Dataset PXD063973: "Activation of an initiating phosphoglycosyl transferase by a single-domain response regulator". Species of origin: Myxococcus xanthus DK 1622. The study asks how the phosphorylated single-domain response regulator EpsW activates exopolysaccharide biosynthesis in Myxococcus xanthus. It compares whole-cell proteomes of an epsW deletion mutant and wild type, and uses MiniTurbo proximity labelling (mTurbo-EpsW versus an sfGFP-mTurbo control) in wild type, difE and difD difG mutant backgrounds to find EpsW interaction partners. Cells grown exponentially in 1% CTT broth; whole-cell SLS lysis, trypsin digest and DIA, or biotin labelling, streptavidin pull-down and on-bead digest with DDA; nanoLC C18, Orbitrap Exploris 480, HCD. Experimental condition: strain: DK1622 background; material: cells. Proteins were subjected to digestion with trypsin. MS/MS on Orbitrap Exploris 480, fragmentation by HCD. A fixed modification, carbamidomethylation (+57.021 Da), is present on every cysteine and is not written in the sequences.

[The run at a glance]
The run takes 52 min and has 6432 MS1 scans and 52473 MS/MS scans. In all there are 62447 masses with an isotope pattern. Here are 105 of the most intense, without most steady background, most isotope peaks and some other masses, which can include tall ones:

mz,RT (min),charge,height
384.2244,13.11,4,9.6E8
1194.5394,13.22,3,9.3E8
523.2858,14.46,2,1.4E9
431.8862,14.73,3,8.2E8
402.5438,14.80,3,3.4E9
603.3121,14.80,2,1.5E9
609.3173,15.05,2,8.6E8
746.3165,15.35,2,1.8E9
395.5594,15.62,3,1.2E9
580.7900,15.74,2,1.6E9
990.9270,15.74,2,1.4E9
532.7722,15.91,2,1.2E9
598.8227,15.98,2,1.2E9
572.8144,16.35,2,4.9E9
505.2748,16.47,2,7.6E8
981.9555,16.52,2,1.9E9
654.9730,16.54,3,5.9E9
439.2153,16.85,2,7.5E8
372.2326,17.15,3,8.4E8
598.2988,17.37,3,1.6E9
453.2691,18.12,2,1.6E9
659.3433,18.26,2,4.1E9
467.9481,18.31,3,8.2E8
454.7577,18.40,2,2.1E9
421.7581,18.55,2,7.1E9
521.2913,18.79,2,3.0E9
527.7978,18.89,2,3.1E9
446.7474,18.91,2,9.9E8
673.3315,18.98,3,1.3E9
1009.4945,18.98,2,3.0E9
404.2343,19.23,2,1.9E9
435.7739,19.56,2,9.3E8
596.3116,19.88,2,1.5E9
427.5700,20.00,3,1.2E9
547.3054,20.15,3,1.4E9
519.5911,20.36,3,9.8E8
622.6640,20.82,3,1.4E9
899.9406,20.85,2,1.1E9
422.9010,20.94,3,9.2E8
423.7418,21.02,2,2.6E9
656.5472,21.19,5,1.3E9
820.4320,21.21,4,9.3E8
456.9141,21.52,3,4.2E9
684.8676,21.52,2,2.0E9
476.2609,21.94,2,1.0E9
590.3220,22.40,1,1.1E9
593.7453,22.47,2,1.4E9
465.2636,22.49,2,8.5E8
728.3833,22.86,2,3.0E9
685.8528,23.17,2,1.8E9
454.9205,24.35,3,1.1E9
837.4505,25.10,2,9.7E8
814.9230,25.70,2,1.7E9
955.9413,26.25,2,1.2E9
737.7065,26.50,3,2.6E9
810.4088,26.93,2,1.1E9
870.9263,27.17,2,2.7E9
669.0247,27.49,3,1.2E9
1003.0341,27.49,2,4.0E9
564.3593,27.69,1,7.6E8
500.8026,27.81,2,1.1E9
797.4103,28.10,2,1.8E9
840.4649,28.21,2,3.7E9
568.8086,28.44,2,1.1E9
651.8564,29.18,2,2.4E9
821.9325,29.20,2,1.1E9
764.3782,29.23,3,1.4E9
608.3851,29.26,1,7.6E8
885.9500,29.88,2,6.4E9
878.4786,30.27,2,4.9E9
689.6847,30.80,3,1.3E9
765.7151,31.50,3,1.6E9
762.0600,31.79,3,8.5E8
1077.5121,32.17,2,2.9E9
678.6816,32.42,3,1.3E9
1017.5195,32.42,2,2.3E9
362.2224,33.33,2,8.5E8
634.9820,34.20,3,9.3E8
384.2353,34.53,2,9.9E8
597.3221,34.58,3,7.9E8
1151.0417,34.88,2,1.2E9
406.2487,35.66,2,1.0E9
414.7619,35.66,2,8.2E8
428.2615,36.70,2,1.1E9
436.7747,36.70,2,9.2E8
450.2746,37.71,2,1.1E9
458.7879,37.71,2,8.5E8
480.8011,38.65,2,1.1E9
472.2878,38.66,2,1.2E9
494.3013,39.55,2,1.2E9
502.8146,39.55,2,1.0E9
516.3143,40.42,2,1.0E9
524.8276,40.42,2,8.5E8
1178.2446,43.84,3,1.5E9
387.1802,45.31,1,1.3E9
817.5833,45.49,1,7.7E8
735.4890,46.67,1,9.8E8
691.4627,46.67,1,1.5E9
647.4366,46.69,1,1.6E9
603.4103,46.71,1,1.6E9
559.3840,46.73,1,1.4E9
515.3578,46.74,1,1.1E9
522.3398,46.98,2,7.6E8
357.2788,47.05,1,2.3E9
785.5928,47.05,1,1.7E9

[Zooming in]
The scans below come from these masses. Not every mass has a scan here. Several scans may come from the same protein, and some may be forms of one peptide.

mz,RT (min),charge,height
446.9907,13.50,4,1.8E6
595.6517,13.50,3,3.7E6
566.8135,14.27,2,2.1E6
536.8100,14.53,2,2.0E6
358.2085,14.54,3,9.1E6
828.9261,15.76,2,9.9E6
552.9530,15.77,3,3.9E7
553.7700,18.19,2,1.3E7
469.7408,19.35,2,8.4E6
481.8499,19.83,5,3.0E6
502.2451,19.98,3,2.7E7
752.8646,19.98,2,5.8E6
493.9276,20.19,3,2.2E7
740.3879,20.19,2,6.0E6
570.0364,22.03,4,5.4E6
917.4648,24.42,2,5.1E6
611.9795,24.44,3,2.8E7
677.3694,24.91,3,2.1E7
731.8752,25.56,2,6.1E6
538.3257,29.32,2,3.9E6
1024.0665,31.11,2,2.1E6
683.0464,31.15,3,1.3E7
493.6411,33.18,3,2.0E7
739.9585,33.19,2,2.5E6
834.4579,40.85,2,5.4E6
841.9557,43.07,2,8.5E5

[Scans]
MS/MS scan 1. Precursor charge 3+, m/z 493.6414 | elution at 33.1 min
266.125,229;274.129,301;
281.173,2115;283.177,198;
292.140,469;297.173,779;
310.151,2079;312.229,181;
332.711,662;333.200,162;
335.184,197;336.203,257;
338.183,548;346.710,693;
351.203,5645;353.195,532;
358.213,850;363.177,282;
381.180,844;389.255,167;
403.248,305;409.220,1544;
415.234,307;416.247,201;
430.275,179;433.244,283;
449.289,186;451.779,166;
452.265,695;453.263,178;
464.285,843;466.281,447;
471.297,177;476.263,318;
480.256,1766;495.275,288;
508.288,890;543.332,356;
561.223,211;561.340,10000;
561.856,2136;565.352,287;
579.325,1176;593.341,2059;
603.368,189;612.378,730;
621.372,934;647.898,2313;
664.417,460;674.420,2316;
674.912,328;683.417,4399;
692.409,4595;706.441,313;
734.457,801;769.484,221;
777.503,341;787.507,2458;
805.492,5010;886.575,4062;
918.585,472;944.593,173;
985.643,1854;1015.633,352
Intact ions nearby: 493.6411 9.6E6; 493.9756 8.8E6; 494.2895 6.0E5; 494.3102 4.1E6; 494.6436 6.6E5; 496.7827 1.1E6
Candidate: LAATHVVIIPIFGK
Match confidence: 0.99
Runners-up: none
Fragment annotation: 281.17 = y5^2+, 292.14 = int. ATH-H2O, 297.17 = b6^2+, 310.15 = int. ATH, 312.23 = int. VVI, 336.20 = int. HVV, 338.18 = int. THV, 346.71 = b7^2+, 351.20 = y3, 358.21 = int. PIF, 403.25 = b8^2+, 409.22 = int. ATHV, 415.23 = int. PIFG, 449.29 = int. HVVI, 464.29 = y4, 471.30 = int. IPIF, 476.26 = b5-H2O, 561.34 = y5, 561.86 = y10^2+, 593.34 = b6, 603.37 = y11-H2O^2+, 612.38 = y11^2+, 647.90 = y12^2+, 664.42 = a7, 674.42 = y6, 683.42 = y13^2+, 692.41 = b7, 777.50 = a8, 787.51 = y7, 805.49 = b8, 886.58 = y8, 918.59 = b9, 985.64 = y9, 1015.63 = b10

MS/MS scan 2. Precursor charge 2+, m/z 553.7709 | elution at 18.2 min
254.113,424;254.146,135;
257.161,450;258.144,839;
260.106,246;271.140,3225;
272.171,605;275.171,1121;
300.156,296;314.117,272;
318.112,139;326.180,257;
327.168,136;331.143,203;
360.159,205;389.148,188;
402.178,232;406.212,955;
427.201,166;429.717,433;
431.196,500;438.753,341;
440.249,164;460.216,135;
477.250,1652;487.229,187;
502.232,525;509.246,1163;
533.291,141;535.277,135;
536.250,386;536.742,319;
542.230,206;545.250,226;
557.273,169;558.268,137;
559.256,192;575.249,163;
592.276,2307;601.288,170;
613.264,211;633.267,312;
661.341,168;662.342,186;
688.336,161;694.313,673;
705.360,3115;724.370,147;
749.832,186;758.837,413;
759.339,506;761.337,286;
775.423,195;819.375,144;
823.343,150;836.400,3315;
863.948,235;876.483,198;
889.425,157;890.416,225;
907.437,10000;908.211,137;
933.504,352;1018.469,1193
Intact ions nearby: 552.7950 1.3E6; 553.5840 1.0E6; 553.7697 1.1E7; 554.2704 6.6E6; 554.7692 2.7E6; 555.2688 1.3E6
Candidate: AQAMLDAMQK
Match confidence: 0.99
Runners-up: none
Fragment annotation: 254.11 = b3-NH3, 257.16 = y2-H2O, 258.14 = y2-NH3, 260.11 = int. MQ, 271.14 = b3, 275.17 = y2, 300.16 = int. LDA, 318.11 = int. DAM, 331.14 = int. QAM, 360.16 = int. MLD, 402.18 = b4, 406.21 = y3, 431.20 = int. AMLD, 477.25 = y4, 509.25 = y9-H2O^2+, 575.25 = y5-NH3, 592.28 = y5, 613.26 = b6-NH3, 688.34 = y6-NH3, 705.36 = y6, 819.38 = y7-NH3, 836.40 = y7, 889.43 = y8-H2O, 890.42 = y8-NH3, 907.44 = y8, 1018.47 = y9-NH3

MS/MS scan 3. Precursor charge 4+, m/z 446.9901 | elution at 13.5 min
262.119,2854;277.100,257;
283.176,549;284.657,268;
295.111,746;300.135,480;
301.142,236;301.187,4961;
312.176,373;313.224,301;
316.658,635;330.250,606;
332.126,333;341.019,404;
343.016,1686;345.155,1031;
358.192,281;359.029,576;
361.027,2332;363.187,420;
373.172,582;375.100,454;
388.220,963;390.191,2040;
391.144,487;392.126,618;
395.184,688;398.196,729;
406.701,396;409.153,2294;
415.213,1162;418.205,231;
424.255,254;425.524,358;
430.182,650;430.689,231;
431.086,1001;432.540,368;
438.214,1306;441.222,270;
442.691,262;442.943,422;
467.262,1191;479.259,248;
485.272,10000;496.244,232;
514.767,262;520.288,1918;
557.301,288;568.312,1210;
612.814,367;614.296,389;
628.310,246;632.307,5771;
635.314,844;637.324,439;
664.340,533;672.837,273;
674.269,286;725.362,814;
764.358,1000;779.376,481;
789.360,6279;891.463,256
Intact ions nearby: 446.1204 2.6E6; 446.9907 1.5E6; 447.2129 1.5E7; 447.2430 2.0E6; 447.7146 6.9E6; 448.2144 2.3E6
Candidate: KALQAGTSHNLGQNFAK
Match confidence: 0.90
Runners-up: none
Fragment annotation: 313.22 = b3, 424.26 = b4-NH3, 479.26 = y4, 514.77 = y9^2+, 628.31 = y12-H2O^2+, 637.32 = y12^2+, 664.34 = y6, 672.84 = y13^2+, 891.46 = y8
Probable co-eluting peptide: NFM[+15.9949]PSPGK, charge 2, m/z 447.21; its peaks: 262.12 = b2, 301.19 = y3, 388.22 = y4, 409.15 = b3, 485.27 = y5, 632.31 = y6, 779.38 = y7

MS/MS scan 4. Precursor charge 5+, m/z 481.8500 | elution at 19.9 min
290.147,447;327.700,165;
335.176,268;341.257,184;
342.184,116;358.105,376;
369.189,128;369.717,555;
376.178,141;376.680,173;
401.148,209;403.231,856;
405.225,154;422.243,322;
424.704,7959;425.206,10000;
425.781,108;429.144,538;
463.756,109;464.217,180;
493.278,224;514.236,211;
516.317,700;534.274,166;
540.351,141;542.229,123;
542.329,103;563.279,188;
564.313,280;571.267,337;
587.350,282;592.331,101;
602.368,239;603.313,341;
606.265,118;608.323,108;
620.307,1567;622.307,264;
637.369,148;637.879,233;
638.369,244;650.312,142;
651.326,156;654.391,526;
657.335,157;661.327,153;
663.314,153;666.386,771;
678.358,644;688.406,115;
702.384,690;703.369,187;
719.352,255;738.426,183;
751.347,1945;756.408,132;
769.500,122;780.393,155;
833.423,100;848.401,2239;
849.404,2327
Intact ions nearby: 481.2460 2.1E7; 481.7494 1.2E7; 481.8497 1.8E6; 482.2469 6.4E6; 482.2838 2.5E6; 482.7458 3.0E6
Candidate: KEAEHVEGFNPQLAVVTHAGGSK
Match confidence: 0.60
Runners-up: none
Fragment annotation: 422.24 = y13^3+, 463.76 = y10^2+, 514.24 = b9^2+, 571.27 = b10^2+, 657.34 = y7, 756.41 = y8
Probable co-eluting peptide: IPMGVEGMK, charge 2, m/z 481.25; its peaks: 335.18 = y3, 342.18 = b3, 464.22 = y4, 620.31 = y6, 751.35 = y7, 848.40 = y8

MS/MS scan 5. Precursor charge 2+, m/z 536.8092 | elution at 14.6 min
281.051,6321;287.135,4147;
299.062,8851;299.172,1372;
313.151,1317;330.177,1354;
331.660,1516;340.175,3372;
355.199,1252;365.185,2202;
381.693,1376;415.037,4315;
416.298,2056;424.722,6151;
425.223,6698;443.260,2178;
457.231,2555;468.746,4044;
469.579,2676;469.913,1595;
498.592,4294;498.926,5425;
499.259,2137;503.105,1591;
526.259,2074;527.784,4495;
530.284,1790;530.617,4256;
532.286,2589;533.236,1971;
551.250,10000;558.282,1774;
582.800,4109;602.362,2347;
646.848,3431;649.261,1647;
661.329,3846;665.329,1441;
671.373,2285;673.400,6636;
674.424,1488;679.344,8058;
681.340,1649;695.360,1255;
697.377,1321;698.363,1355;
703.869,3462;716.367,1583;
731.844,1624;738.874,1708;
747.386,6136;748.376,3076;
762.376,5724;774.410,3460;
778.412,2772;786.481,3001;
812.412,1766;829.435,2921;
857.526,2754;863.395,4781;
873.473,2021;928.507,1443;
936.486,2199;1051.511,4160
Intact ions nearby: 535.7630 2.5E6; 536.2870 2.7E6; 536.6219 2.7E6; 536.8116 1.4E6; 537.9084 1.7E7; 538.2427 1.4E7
Candidate: TNALAADLRK
Match confidence: 0.90
Runners-up: none
Fragment annotation: 287.14 = b3, 416.30 = y3, 602.36 = y5, 673.40 = y6, 786.48 = y7, 857.53 = y8
Probable co-eluting peptide: LSNKIDSAVKGEMSK, charge 3, m/z 536.29; its peaks: 365.19 = y3, 443.26 = b4, 551.25 = y5, 671.37 = b6, 679.34 = y6, 778.41 = y7, 928.51 = b9, 936.49 = y9, 1051.51 = y10

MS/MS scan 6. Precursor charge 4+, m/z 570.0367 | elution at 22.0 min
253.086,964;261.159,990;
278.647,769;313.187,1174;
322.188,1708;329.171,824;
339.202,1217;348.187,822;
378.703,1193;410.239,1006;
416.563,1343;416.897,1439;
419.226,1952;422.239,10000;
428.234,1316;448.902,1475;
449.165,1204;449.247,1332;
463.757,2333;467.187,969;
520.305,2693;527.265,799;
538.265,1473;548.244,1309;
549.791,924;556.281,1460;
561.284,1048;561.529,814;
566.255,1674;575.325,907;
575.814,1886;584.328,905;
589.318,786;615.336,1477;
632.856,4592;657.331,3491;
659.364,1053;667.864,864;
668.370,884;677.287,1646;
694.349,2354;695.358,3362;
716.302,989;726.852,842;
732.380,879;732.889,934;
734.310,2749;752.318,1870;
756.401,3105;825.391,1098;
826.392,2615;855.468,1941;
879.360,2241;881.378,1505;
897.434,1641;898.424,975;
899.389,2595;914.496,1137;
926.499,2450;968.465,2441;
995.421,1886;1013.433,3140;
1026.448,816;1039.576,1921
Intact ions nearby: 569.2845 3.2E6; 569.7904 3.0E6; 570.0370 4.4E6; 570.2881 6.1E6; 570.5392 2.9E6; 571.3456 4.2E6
Candidate: EAEHVEGFNPQLAVVTHAGGSK
Match confidence: 0.99
Runners-up: none
Fragment annotation: 278.65 = y6^2+, 313.19 = int. QLA, 329.17 = y7^2+, 339.20 = int. PQL, 348.19 = y4, 378.70 = y8^2+, 410.24 = int. PQLA, 419.23 = y5, 422.24 = y13^3+, 428.23 = y9^2+, 463.76 = y10^2+, 467.19 = b4, 520.31 = y11^2+, 538.27 = y6-H2O, 548.24 = b5-H2O, 556.28 = y6, 566.26 = b5, 575.33 = y12-H2O^2+, 575.81 = y12-NH3^2+, 584.33 = y12^2+, 632.86 = y13^2+, 657.33 = y7, 677.29 = b6-H2O, 734.31 = b7-H2O, 752.32 = b7, 756.40 = y8, 855.47 = y9, 881.38 = b8-H2O, 899.39 = b8, 926.50 = y10, 995.42 = b9-H2O, 1013.43 = b9, 1039.58 = y11

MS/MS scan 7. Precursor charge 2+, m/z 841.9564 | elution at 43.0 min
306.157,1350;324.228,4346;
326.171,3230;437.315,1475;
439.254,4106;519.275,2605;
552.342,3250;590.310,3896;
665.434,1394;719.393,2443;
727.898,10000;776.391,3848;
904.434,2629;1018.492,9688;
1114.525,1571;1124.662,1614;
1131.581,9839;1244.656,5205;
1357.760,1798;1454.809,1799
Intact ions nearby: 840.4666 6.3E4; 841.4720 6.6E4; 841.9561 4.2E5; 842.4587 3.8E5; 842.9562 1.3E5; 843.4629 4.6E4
Candidate: DLPLLLNQWANVMR
Match confidence: 0.99
Runners-up: none
Fragment annotation: 306.16 = y2, 324.23 = int. LPL, 326.17 = b3, 437.32 = int. LPLL, 439.25 = b4, 519.28 = y4, 552.34 = b5, 590.31 = y5, 665.43 = b6, 719.39 = y12-NH3^2+, 727.90 = y12^2+, 776.39 = y6, 904.43 = y7, 1018.49 = y8, 1114.53 = y9-NH3, 1131.58 = y9, 1244.66 = y10, 1357.76 = y11, 1454.81 = y12

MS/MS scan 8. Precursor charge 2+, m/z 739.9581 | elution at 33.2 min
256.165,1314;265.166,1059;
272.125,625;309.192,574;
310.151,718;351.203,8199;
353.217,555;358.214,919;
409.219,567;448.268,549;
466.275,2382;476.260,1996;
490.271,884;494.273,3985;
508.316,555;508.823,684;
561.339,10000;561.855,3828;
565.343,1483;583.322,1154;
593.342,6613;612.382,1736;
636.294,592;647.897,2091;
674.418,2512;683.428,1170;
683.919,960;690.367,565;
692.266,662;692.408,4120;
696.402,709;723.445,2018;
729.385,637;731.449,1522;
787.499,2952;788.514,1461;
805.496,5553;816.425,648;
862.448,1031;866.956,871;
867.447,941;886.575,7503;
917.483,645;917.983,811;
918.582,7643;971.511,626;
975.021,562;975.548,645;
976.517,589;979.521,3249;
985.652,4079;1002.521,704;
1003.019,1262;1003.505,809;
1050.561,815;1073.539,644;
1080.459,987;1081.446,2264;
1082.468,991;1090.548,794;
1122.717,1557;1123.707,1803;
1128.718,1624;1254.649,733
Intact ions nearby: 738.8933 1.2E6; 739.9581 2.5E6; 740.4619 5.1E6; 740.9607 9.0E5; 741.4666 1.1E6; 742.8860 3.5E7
Same neutral mass as scan 1, in a different charge state and at about the same time. Recurring here: that scan's y6, y7, y8, y9, y10^2+, y11^2+, y12^2+ and y13^2+.
Candidate: LAATHVVIIPIFGK
Match confidence: 0.99
Runners-up: none
Fragment annotation: 256.17 = b3, 310.15 = int. ATH, 351.20 = y3, 358.21 = int. PIF, 409.22 = int. ATHV, 466.28 = a5, 476.26 = b5-H2O, 494.27 = b5, 508.32 = b10^2+, 561.34 = y5, 561.86 = y10^2+, 565.34 = a6, 593.34 = b6, 612.38 = y11^2+, 647.90 = y12^2+, 674.42 = y6, 683.43 = y13^2+, 692.41 = b7, 731.45 = precursor-NH3^2+, 787.50 = y7, 805.50 = b8, 886.58 = y8, 918.58 = b9, 985.65 = y9, 1122.72 = y10, 1128.72 = b11
Probable co-eluting peptide: ILGFAPADLPPVDR, charge 2, m/z 740.91; its peaks: 583.32 = y5, 696.40 = y6, 979.52 = y9, 1050.56 = y10, 1254.65 = y12

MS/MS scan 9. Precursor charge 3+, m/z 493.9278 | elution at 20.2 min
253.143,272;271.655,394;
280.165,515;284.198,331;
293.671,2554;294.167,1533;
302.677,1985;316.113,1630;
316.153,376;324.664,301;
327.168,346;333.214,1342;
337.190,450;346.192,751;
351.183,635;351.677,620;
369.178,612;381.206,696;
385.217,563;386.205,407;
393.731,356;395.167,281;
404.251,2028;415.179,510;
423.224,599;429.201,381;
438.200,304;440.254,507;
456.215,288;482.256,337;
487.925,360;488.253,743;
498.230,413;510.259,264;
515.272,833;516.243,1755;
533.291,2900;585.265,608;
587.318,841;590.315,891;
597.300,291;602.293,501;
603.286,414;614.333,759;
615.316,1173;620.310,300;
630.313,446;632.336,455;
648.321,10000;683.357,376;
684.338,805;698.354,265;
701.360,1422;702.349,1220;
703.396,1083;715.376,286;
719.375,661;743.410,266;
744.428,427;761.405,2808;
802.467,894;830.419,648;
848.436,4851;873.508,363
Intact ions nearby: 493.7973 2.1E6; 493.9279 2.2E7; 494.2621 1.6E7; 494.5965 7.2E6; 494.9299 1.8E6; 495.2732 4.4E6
Candidate: QKEFVSLDEAVSK
Match confidence: 0.99
Runners-up: none
Fragment annotation: 316.11 = int. DEA, 316.15 = y6-NH3^2+, 324.66 = y6^2+, 333.21 = y3, 351.18 = b6-H2O^2+, 351.68 = b6-NH3^2+, 369.18 = b3-NH3, 381.21 = y7^2+, 386.21 = b3, 404.25 = y4, 429.20 = int. LDEA, 487.93 = precursor-H2O^3+, 488.25 = precursor-NH3^3+, 516.24 = b4-NH3, 533.29 = y5, 614.33 = b5-H2O, 615.32 = b5-NH3, 630.31 = y6-H2O, 632.34 = b5, 648.32 = y6, 701.36 = b6-H2O, 702.35 = b6-NH3, 719.38 = b6, 761.41 = y7, 830.42 = y8-H2O, 848.44 = y8
Probable co-eluting peptide: LAVLASEGVK, charge 2, m/z 493.80; its peaks: 284.20 = b3, 590.32 = y6, 703.40 = y7, 802.47 = y8, 873.51 = y9

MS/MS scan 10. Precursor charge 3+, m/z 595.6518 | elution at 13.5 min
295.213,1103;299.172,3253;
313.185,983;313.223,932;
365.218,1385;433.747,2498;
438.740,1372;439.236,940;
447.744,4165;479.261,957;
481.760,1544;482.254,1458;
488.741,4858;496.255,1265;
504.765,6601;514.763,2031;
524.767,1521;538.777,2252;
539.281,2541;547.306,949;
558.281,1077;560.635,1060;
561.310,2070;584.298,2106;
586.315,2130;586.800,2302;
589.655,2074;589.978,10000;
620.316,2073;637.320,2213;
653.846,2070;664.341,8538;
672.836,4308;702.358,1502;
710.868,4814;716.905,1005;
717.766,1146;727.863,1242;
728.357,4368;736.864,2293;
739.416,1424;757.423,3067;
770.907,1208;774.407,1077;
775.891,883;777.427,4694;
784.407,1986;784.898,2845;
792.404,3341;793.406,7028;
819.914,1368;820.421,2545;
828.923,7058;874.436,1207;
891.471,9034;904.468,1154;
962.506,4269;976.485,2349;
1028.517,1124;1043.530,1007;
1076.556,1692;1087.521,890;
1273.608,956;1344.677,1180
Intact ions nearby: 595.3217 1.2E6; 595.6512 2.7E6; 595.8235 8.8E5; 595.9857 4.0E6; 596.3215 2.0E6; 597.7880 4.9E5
Same neutral mass as scan 3, in a different charge state and at about the same time. The peaks in common include scan 3's b3, y4, y6, y8, y9^2+, y12^2+ and y13^2+.
Candidate: KALQAGTSHNLGQNFAK
Match confidence: 0.99
Runners-up: none
Fragment annotation: 295.21 = b3-H2O, 299.17 = int. LGQ, 313.19 = int. ALQ, 313.22 = b3, 365.22 = y3, 438.74 = b9-H2O^2+, 439.24 = b9-NH3^2+, 447.74 = b9^2+, 479.26 = y4, 496.26 = b10-NH3^2+, 504.77 = b10^2+, 514.76 = y9^2+, 558.28 = y10^2+, 561.31 = b11^2+, 589.66 = precursor-H2O^3+, 589.98 = precursor-NH3^3+, 637.32 = y12^2+, 653.85 = b13^2+, 664.34 = y6, 672.84 = y13^2+, 702.36 = b14-NH3^2+, 710.87 = b14^2+, 727.86 = y14-H2O^2+, 728.36 = y14-NH3^2+, 736.86 = y14^2+, 739.42 = b8-H2O, 757.42 = b8, 775.89 = b15-NH3^2+, 777.43 = y7, 784.41 = b15^2+, 784.90 = y15-NH3^2+, 793.41 = y15^2+, 819.91 = b16^2+, 820.42 = y16-NH3^2+, 828.92 = y16^2+, 874.44 = y8-NH3, 891.47 = y8, 1028.52 = y9, 1273.61 = y12, 1344.68 = y13

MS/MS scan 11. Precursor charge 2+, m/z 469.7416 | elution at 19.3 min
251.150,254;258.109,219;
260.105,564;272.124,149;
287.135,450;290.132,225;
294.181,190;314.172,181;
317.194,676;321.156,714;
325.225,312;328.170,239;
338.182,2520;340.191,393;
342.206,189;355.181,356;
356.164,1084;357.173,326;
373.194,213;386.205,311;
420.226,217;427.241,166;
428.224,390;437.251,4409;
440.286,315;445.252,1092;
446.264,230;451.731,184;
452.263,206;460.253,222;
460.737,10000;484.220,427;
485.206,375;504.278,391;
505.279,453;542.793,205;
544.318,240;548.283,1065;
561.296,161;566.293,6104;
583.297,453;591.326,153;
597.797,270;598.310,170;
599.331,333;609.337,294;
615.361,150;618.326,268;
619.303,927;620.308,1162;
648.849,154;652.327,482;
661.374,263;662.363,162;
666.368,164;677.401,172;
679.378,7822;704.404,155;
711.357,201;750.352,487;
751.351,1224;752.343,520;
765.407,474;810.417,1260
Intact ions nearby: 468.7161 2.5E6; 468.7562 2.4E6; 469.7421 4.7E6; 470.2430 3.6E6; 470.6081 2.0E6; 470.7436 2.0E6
Candidate: QMLEVYR
Match confidence: 0.99
Runners-up: none
Fragment annotation: 260.11 = b2, 321.16 = y2-NH3, 338.18 = y2, 340.19 = y5^2+, 355.18 = b3-H2O, 356.16 = b3-NH3, 373.19 = b3, 420.23 = y3-NH3, 437.25 = y3, 460.74 = precursor-H2O^2+, 484.22 = b4-H2O, 485.21 = b4-NH3, 548.28 = y4-H2O, 566.29 = y4, 679.38 = y5, 810.42 = y6

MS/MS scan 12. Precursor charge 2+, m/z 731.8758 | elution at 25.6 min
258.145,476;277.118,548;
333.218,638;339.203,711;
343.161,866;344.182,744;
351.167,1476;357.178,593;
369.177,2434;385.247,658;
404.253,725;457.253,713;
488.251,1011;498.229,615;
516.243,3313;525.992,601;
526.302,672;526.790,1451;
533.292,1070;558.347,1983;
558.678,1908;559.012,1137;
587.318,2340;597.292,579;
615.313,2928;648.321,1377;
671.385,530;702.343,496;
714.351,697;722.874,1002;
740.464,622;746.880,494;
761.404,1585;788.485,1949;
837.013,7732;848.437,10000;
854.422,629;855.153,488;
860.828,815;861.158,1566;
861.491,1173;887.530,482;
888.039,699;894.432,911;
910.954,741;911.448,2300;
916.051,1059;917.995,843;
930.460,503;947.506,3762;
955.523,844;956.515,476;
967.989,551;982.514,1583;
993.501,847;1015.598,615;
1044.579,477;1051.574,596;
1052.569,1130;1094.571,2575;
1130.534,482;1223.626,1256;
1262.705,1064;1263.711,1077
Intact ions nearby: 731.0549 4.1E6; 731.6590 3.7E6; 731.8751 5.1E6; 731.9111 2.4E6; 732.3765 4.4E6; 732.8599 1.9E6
Relative to scan 9, this peptide measures about 17.02 Da lighter. Recurring here: scan 9's y3, y4, y5, y6, y7 and y8. Shifted by that mass: that scan's b3 to 369.18, b5 to 615.31, b6 to 702.34.
Candidate: [-17.0265]-QKEFVSLDEAVSK
Match confidence: 0.99
Runners-up: none
Fragment annotation: 258.15 = int. KE, 277.12 = int. EF, 333.22 = y3, 343.16 = b6-NH3^2+, 351.17 = b3-H2O, 369.18 = b3, 404.25 = y4, 488.25 = a4, 498.23 = b4-H2O, 516.24 = b4, 533.29 = y5, 587.32 = a5, 615.31 = b5, 648.32 = y6, 702.34 = b6, 722.87 = precursor-H2O^2+, 761.40 = y7, 848.44 = y8, 930.46 = b8, 947.51 = y9, 1094.57 = y10, 1130.53 = b10, 1223.63 = y11

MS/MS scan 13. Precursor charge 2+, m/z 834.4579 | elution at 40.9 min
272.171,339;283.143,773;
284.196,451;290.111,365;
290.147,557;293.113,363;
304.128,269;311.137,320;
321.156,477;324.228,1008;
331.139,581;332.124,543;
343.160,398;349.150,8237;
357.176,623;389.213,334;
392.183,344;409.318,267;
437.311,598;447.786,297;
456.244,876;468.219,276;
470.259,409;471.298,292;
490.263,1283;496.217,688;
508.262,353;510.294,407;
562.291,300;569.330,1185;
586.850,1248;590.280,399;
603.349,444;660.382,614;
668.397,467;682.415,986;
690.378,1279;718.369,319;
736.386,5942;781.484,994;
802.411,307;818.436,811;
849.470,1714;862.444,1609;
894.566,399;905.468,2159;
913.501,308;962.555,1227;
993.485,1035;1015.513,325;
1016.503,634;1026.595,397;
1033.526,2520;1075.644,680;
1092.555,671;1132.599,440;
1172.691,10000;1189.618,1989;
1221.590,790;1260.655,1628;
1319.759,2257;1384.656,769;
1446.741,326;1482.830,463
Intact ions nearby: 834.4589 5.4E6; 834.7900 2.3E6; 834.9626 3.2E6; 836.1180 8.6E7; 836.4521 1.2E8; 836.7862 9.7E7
Candidate: NAYFPLLIPESYLK
Match confidence: 0.99
Runners-up: none
Fragment annotation: 283.14 = int. YF-CO, 311.14 = int. YF, 321.16 = a3, 324.23 = int. PLL, 331.14 = b3-H2O, 332.12 = b3-NH3, 349.15 = b3, 437.31 = int. PLLI, 471.30 = int. FPLL, 496.22 = b4, 510.29 = y4, 586.85 = y10^2+, 590.28 = int. PESYL, 660.38 = y11^2+, 718.37 = y6-H2O, 736.39 = y6, 802.41 = b7-NH3, 849.47 = y7, 962.56 = y8, 1075.64 = y9, 1172.69 = y10, 1319.76 = y11, 1482.83 = y12
Probable co-eluting peptide: VLDGAILVLCSVAGVQSQSITVDR, charge 3, m/z 834.12; its peaks: 290.15 = y2, 389.21 = y3, 456.24 = b5, 490.26 = y4, 569.33 = b6, 603.35 = y5, 682.42 = b7, 690.38 = y6, 781.48 = b8, 818.44 = y7, 894.57 = b9, 905.47 = y8, 1033.53 = y9, 1132.60 = y10, 1189.62 = y11, 1260.66 = y12

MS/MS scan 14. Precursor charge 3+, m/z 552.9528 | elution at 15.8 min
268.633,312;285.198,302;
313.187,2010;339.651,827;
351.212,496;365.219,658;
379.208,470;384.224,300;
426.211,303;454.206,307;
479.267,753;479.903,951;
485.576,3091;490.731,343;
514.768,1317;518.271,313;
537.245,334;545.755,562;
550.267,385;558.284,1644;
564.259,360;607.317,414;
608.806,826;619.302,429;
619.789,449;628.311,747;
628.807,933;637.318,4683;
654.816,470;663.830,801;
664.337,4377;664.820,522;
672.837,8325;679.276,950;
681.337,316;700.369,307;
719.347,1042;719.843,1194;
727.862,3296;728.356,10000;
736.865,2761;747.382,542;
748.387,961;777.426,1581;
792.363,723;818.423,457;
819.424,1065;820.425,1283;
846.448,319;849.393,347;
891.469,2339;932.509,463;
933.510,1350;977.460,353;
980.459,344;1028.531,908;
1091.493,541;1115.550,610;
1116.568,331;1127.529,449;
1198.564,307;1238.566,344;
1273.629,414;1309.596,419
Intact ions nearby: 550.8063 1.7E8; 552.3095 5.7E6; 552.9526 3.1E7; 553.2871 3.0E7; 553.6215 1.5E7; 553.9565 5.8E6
Compared with scan 3, the neutral mass is about 128.09 Da lighter. Shared peaks include scan 3's y4, y6, y8, y9^2+, y12^2+ and y13^2+.
Candidate: ALQAGTSHNLGQNFAK
Match confidence: 0.99
Runners-up: none
Fragment annotation: 313.19 = b3, 365.22 = y3, 384.22 = b4, 479.27 = y4, 514.77 = y9^2+, 558.28 = y10^2+, 607.32 = y5, 608.81 = y11^2+, 628.31 = y12-H2O^2+, 628.81 = y12-NH3^2+, 637.32 = y12^2+, 663.83 = y13-H2O^2+, 664.34 = y6, 672.84 = y13^2+, 727.86 = y14-H2O^2+, 728.36 = y14-NH3^2+, 736.87 = y14^2+, 777.43 = y7, 891.47 = y8, 1028.53 = y9, 1115.55 = y10, 1273.63 = y12

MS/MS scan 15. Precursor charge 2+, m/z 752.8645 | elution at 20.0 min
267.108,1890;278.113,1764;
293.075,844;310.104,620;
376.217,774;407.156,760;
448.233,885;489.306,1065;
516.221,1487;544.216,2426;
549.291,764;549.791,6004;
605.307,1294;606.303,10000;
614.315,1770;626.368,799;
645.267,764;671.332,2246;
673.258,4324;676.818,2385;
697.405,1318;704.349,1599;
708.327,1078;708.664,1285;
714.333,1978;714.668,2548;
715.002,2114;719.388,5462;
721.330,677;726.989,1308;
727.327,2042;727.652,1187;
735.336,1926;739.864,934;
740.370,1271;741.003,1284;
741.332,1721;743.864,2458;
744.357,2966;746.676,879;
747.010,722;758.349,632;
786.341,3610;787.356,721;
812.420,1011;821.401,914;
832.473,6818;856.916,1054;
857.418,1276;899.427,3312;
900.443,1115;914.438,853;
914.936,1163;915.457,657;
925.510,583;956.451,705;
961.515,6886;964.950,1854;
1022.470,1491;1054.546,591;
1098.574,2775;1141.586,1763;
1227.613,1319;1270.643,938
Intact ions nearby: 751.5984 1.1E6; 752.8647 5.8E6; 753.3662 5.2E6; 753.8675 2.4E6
Candidate: YNEHELIGTCLR
Match confidence: 0.99
Runners-up: none
Fragment annotation: 267.11 = int. EH, 278.11 = b2, 407.16 = b3, 448.23 = y3, 516.22 = a4, 544.22 = b4, 549.79 = y9^2+, 605.31 = y10-H2O^2+, 606.30 = y5, 614.32 = y10^2+, 645.27 = a5, 671.33 = y11^2+, 673.26 = b5, 719.39 = y6, 743.86 = precursor-H2O^2+, 744.36 = precursor-NH3^2+, 758.35 = a6, 786.34 = b6, 832.47 = y7, 899.43 = b7, 956.45 = b8, 961.52 = y8, 1098.57 = y9, 1227.61 = y10

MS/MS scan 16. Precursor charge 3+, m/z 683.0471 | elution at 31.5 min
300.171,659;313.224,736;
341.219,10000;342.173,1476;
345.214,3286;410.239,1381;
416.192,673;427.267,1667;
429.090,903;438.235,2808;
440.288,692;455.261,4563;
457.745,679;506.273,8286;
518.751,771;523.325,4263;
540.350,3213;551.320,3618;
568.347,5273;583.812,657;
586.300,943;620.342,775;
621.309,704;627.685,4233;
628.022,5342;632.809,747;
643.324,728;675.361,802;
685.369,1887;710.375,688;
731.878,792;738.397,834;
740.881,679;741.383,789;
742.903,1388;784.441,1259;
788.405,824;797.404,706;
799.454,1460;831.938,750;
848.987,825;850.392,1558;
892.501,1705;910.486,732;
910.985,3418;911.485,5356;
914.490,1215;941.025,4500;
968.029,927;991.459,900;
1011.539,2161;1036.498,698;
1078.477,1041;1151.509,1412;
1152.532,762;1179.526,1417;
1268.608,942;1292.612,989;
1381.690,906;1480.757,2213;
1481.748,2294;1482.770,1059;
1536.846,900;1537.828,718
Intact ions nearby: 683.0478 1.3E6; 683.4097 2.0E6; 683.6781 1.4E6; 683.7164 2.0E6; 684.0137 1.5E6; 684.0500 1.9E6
Candidate: LIGGLIMTHSDDAGLIVPPK
Match confidence: 0.90
Runners-up: none
Fragment annotation: 313.22 = a4, 341.22 = b4, 440.29 = y4, 675.36 = y13^2+, 731.88 = y14-H2O^2+, 740.88 = y14^2+, 741.38 = y14^2+ M+1, 910.99 = y18^2+, 911.49 = y18^2+ M+1, 1381.69 = b14, 1480.76 = y14, 1481.75 = y14 M+1

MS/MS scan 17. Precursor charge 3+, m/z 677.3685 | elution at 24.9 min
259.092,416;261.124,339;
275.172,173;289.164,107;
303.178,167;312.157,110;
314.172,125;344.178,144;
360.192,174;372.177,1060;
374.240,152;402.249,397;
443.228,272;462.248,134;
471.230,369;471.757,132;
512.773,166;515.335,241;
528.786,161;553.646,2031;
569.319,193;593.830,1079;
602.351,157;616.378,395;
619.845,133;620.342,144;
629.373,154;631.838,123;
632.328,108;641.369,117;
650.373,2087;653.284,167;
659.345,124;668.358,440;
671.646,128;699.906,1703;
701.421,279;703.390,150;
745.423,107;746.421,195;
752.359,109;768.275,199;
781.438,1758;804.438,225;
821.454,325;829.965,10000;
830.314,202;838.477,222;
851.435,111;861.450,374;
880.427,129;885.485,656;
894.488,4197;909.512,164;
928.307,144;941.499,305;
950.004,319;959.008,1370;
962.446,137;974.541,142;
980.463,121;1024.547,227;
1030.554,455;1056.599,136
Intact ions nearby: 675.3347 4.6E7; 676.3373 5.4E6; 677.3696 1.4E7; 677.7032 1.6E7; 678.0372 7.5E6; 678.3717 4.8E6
Candidate: LEEPYVIRPTSETIINR
Match confidence: 0.99
Runners-up: none
Fragment annotation: 259.09 = int. EE, 261.12 = int. PY, 289.16 = y2, 344.18 = a3, 360.19 = int. PYV, 372.18 = b3, 402.25 = y3, 515.34 = y4, 553.65 = y14^3+, 593.83 = y10^2+, 616.38 = y5, 629.37 = int. PYVIR, 641.37 = y11-H2O^2+, 650.37 = y11^2+, 699.91 = y12^2+, 745.42 = y6, 781.44 = y13^2+, 821.45 = y14-NH3^2+, 829.97 = y14^2+, 885.49 = y15-H2O^2+, 894.49 = y15^2+, 950.00 = y16-H2O^2+, 959.01 = y16^2+, 1030.55 = y9
Probable co-eluting peptide: EALVHTVMANLR, charge 2, m/z 677.37; its peaks: 314.17 = b3, 703.39 = y6, 804.44 = y7, 941.50 = y8

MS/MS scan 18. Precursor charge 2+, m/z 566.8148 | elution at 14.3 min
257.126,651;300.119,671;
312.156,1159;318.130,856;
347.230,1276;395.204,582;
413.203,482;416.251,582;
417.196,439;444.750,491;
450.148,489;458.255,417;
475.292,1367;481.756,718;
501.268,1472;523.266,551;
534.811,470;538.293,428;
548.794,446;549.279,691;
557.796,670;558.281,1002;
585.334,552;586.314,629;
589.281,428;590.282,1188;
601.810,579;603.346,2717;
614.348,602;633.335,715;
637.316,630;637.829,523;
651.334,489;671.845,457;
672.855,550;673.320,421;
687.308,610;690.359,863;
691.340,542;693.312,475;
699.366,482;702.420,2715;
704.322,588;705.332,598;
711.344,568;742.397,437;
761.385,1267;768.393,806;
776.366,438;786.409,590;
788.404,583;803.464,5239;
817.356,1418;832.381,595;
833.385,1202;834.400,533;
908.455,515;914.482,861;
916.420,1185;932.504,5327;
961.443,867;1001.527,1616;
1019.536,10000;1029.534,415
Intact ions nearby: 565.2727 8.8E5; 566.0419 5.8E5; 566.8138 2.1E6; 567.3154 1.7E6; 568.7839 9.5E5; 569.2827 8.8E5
Candidate: ISETVQQISK
Match confidence: 0.99
Runners-up: none
Fragment annotation: 257.13 = int. QQ, 300.12 = int. SET-H2O, 312.16 = b3-H2O, 318.13 = int. SET, 347.23 = y3, 413.20 = b4-H2O, 417.20 = int. SETV, 458.26 = y4-NH3, 475.29 = y4, 501.27 = y9-H2O^2+, 585.33 = y5-H2O, 586.31 = y5-NH3, 603.35 = y5, 702.42 = y6, 768.39 = b7-H2O, 786.41 = b7, 803.46 = y7, 914.48 = y8-H2O, 932.50 = y8, 1001.53 = y9-H2O, 1019.54 = y9

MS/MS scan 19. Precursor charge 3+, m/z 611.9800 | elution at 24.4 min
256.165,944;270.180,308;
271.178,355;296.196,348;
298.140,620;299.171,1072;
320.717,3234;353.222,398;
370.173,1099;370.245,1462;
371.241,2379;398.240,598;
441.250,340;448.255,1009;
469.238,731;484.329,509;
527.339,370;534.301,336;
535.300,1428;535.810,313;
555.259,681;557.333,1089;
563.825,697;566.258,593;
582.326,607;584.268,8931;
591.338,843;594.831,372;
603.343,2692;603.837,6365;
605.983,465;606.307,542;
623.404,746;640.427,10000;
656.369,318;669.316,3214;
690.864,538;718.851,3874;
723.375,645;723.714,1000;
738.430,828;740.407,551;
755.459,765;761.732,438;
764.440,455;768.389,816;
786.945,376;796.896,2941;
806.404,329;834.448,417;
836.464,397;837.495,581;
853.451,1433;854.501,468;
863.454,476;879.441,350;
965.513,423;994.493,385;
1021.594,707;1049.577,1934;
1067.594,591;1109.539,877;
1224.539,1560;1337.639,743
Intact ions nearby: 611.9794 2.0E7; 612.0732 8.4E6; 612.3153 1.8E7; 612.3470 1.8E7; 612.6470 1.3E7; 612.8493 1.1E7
Candidate: AGLGVVLDDDDTKSPGFK
Match confidence: 0.99
Runners-up: none
Fragment annotation: 256.17 = int. GVV, 270.18 = int. LGV, 271.18 = a4, 299.17 = b4, 370.25 = a5, 398.24 = b5, 448.26 = y4, 555.26 = y10^2+, 605.98 = precursor-H2O^3+, 606.31 = precursor-NH3^3+, 669.32 = y12^2+, 718.85 = y13^2+, 764.44 = y7, 768.39 = y14^2+, 796.90 = y15^2+, 853.45 = y16^2+, 994.49 = y9, 1224.54 = y11, 1337.64 = y12

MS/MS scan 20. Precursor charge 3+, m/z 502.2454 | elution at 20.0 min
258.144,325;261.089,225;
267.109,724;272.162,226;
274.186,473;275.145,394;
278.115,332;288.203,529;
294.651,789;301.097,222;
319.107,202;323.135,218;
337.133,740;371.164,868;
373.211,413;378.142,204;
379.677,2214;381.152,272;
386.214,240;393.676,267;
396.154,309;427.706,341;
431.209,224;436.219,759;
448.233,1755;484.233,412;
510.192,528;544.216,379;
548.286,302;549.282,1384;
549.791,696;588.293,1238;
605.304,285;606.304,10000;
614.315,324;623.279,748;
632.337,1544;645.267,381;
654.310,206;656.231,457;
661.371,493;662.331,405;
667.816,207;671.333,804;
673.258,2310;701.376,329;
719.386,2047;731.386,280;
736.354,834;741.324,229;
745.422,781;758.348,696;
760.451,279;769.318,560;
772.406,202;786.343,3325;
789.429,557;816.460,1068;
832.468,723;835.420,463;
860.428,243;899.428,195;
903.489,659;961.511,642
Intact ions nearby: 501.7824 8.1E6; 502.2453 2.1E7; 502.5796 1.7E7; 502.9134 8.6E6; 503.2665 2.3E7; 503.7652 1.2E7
Same neutral mass as scan 15, in a different charge state and at about the same time. The peaks in common include that scan's y3, y5, y6, y7, y8, y9^2+, y10^2+ and y11^2+.
Candidate: YNEHELIGTCLR
Match confidence: 0.99
Runners-up: none
Fragment annotation: 261.09 = b2-NH3, 267.11 = int. EH, 272.16 = int. IGT, 275.15 = y4^2+, 278.12 = b2, 288.20 = y2, 294.65 = y5-H2O^2+, 301.10 = int. GTC-H2O, 319.11 = int. GTC, 337.13 = b5^2+, 378.14 = int. EHE-H2O, 381.15 = int. NEH, 393.68 = b6^2+, 396.15 = int. EHE, 431.21 = y3-NH3, 448.23 = y3, 510.19 = int. NEHE, 544.22 = b4, 549.28 = y4, 549.79 = y9^2+, 588.29 = y5-H2O, 605.30 = y10-H2O^2+, 606.30 = y5, 614.32 = y10^2+, 645.27 = a5, 656.23 = b5-NH3, 662.33 = y11-H2O^2+, 671.33 = y11^2+, 673.26 = b5, 701.38 = y6-H2O, 719.39 = y6, 758.35 = a6, 769.32 = b6-NH3, 786.34 = b6, 832.47 = y7, 899.43 = b7, 961.51 = y8

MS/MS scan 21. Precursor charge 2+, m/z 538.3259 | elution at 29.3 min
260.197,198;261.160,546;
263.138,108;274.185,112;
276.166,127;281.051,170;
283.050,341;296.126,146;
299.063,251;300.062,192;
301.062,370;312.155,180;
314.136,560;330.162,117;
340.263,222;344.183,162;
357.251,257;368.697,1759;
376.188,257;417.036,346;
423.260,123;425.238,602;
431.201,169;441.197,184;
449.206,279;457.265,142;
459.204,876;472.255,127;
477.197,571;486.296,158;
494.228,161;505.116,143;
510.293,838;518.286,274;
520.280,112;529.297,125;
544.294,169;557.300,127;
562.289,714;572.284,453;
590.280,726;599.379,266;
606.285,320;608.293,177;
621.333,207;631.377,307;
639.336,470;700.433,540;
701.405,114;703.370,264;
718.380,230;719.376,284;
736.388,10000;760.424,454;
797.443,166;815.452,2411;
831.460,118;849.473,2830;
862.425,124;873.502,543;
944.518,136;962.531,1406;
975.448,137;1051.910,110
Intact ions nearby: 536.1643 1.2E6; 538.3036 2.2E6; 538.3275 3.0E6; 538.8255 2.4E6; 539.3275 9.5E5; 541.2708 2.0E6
Against scan 13, this peptide measures about 592.26 Da lighter. The peaks in common include that scan's y4, y6 and y7.
Candidate: LLIPESYLK
Match confidence: 0.99
Runners-up: none
Fragment annotation: 260.20 = y2, 296.13 = int. PES-H2O, 314.14 = int. PES, 340.26 = b3, 368.70 = y6^2+, 423.26 = y3, 425.24 = y7^2+, 477.20 = int. PESY, 510.29 = y4, 590.28 = int. PESYL, 639.34 = y5, 718.38 = y6-H2O, 736.39 = y6, 831.46 = y7-H2O, 849.47 = y7

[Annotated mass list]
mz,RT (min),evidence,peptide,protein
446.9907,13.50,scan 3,KALQAGTSHNLGQNFAK,proS
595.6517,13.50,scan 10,KALQAGTSHNLGQNFAK,proS
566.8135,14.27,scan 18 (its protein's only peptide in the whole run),ISETVQQISK,rppA (rests on one peptide)
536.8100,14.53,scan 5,TNALAADLRK,proS
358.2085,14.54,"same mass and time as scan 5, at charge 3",TNALAADLRK,proS
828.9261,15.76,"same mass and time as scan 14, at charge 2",ALQAGTSHNLGQNFAK,proS
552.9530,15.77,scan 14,ALQAGTSHNLGQNFAK,proS
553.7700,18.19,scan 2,AQAMLDAMQK,proS
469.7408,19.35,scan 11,QMLEVYR,proS
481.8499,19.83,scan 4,KEAEHVEGFNPQLAVVTHAGGSK (uncertain),"proS, if the peptide is right"
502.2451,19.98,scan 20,YNEHELIGTCLR,proS
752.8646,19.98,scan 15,YNEHELIGTCLR,proS
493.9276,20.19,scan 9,QKEFVSLDEAVSK,proS
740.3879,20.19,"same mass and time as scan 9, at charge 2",QKEFVSLDEAVSK,proS
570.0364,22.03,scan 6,EAEHVEGFNPQLAVVTHAGGSK,proS
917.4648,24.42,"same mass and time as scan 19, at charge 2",AGLGVVLDDDDTKSPGFK,proS
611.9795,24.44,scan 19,AGLGVVLDDDDTKSPGFK,proS
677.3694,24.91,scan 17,LEEPYVIRPTSETIINR,proS
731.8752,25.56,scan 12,[-17.0265]-QKEFVSLDEAVSK,proS
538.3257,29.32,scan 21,LLIPESYLK,proS
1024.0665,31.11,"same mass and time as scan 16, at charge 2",LIGGLIMTHSDDAGLIVPPK,proS
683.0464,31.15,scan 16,LIGGLIMTHSDDAGLIVPPK,proS
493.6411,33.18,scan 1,LAATHVVIIPIFGK,proS
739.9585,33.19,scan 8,LAATHVVIIPIFGK,proS
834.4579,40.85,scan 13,NAYFPLLIPESYLK,proS
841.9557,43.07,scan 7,DLPLLLNQWANVMR,proS

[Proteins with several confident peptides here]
- Scans 1, 2, 3, 5, 6, 7, 8, 9, 10, 11, 12, 13, 14, 15, 16, 17, 19, 20 and 21: 15 peptides of Proline--tRNA ligase (proS, Q1CXV1). These scans cover residues 69-82, 84-122, 133-146, 181-187, 226-242, 269-302, 315-354 and 376-398 of its 483 residues. Scan 4 may belong here too.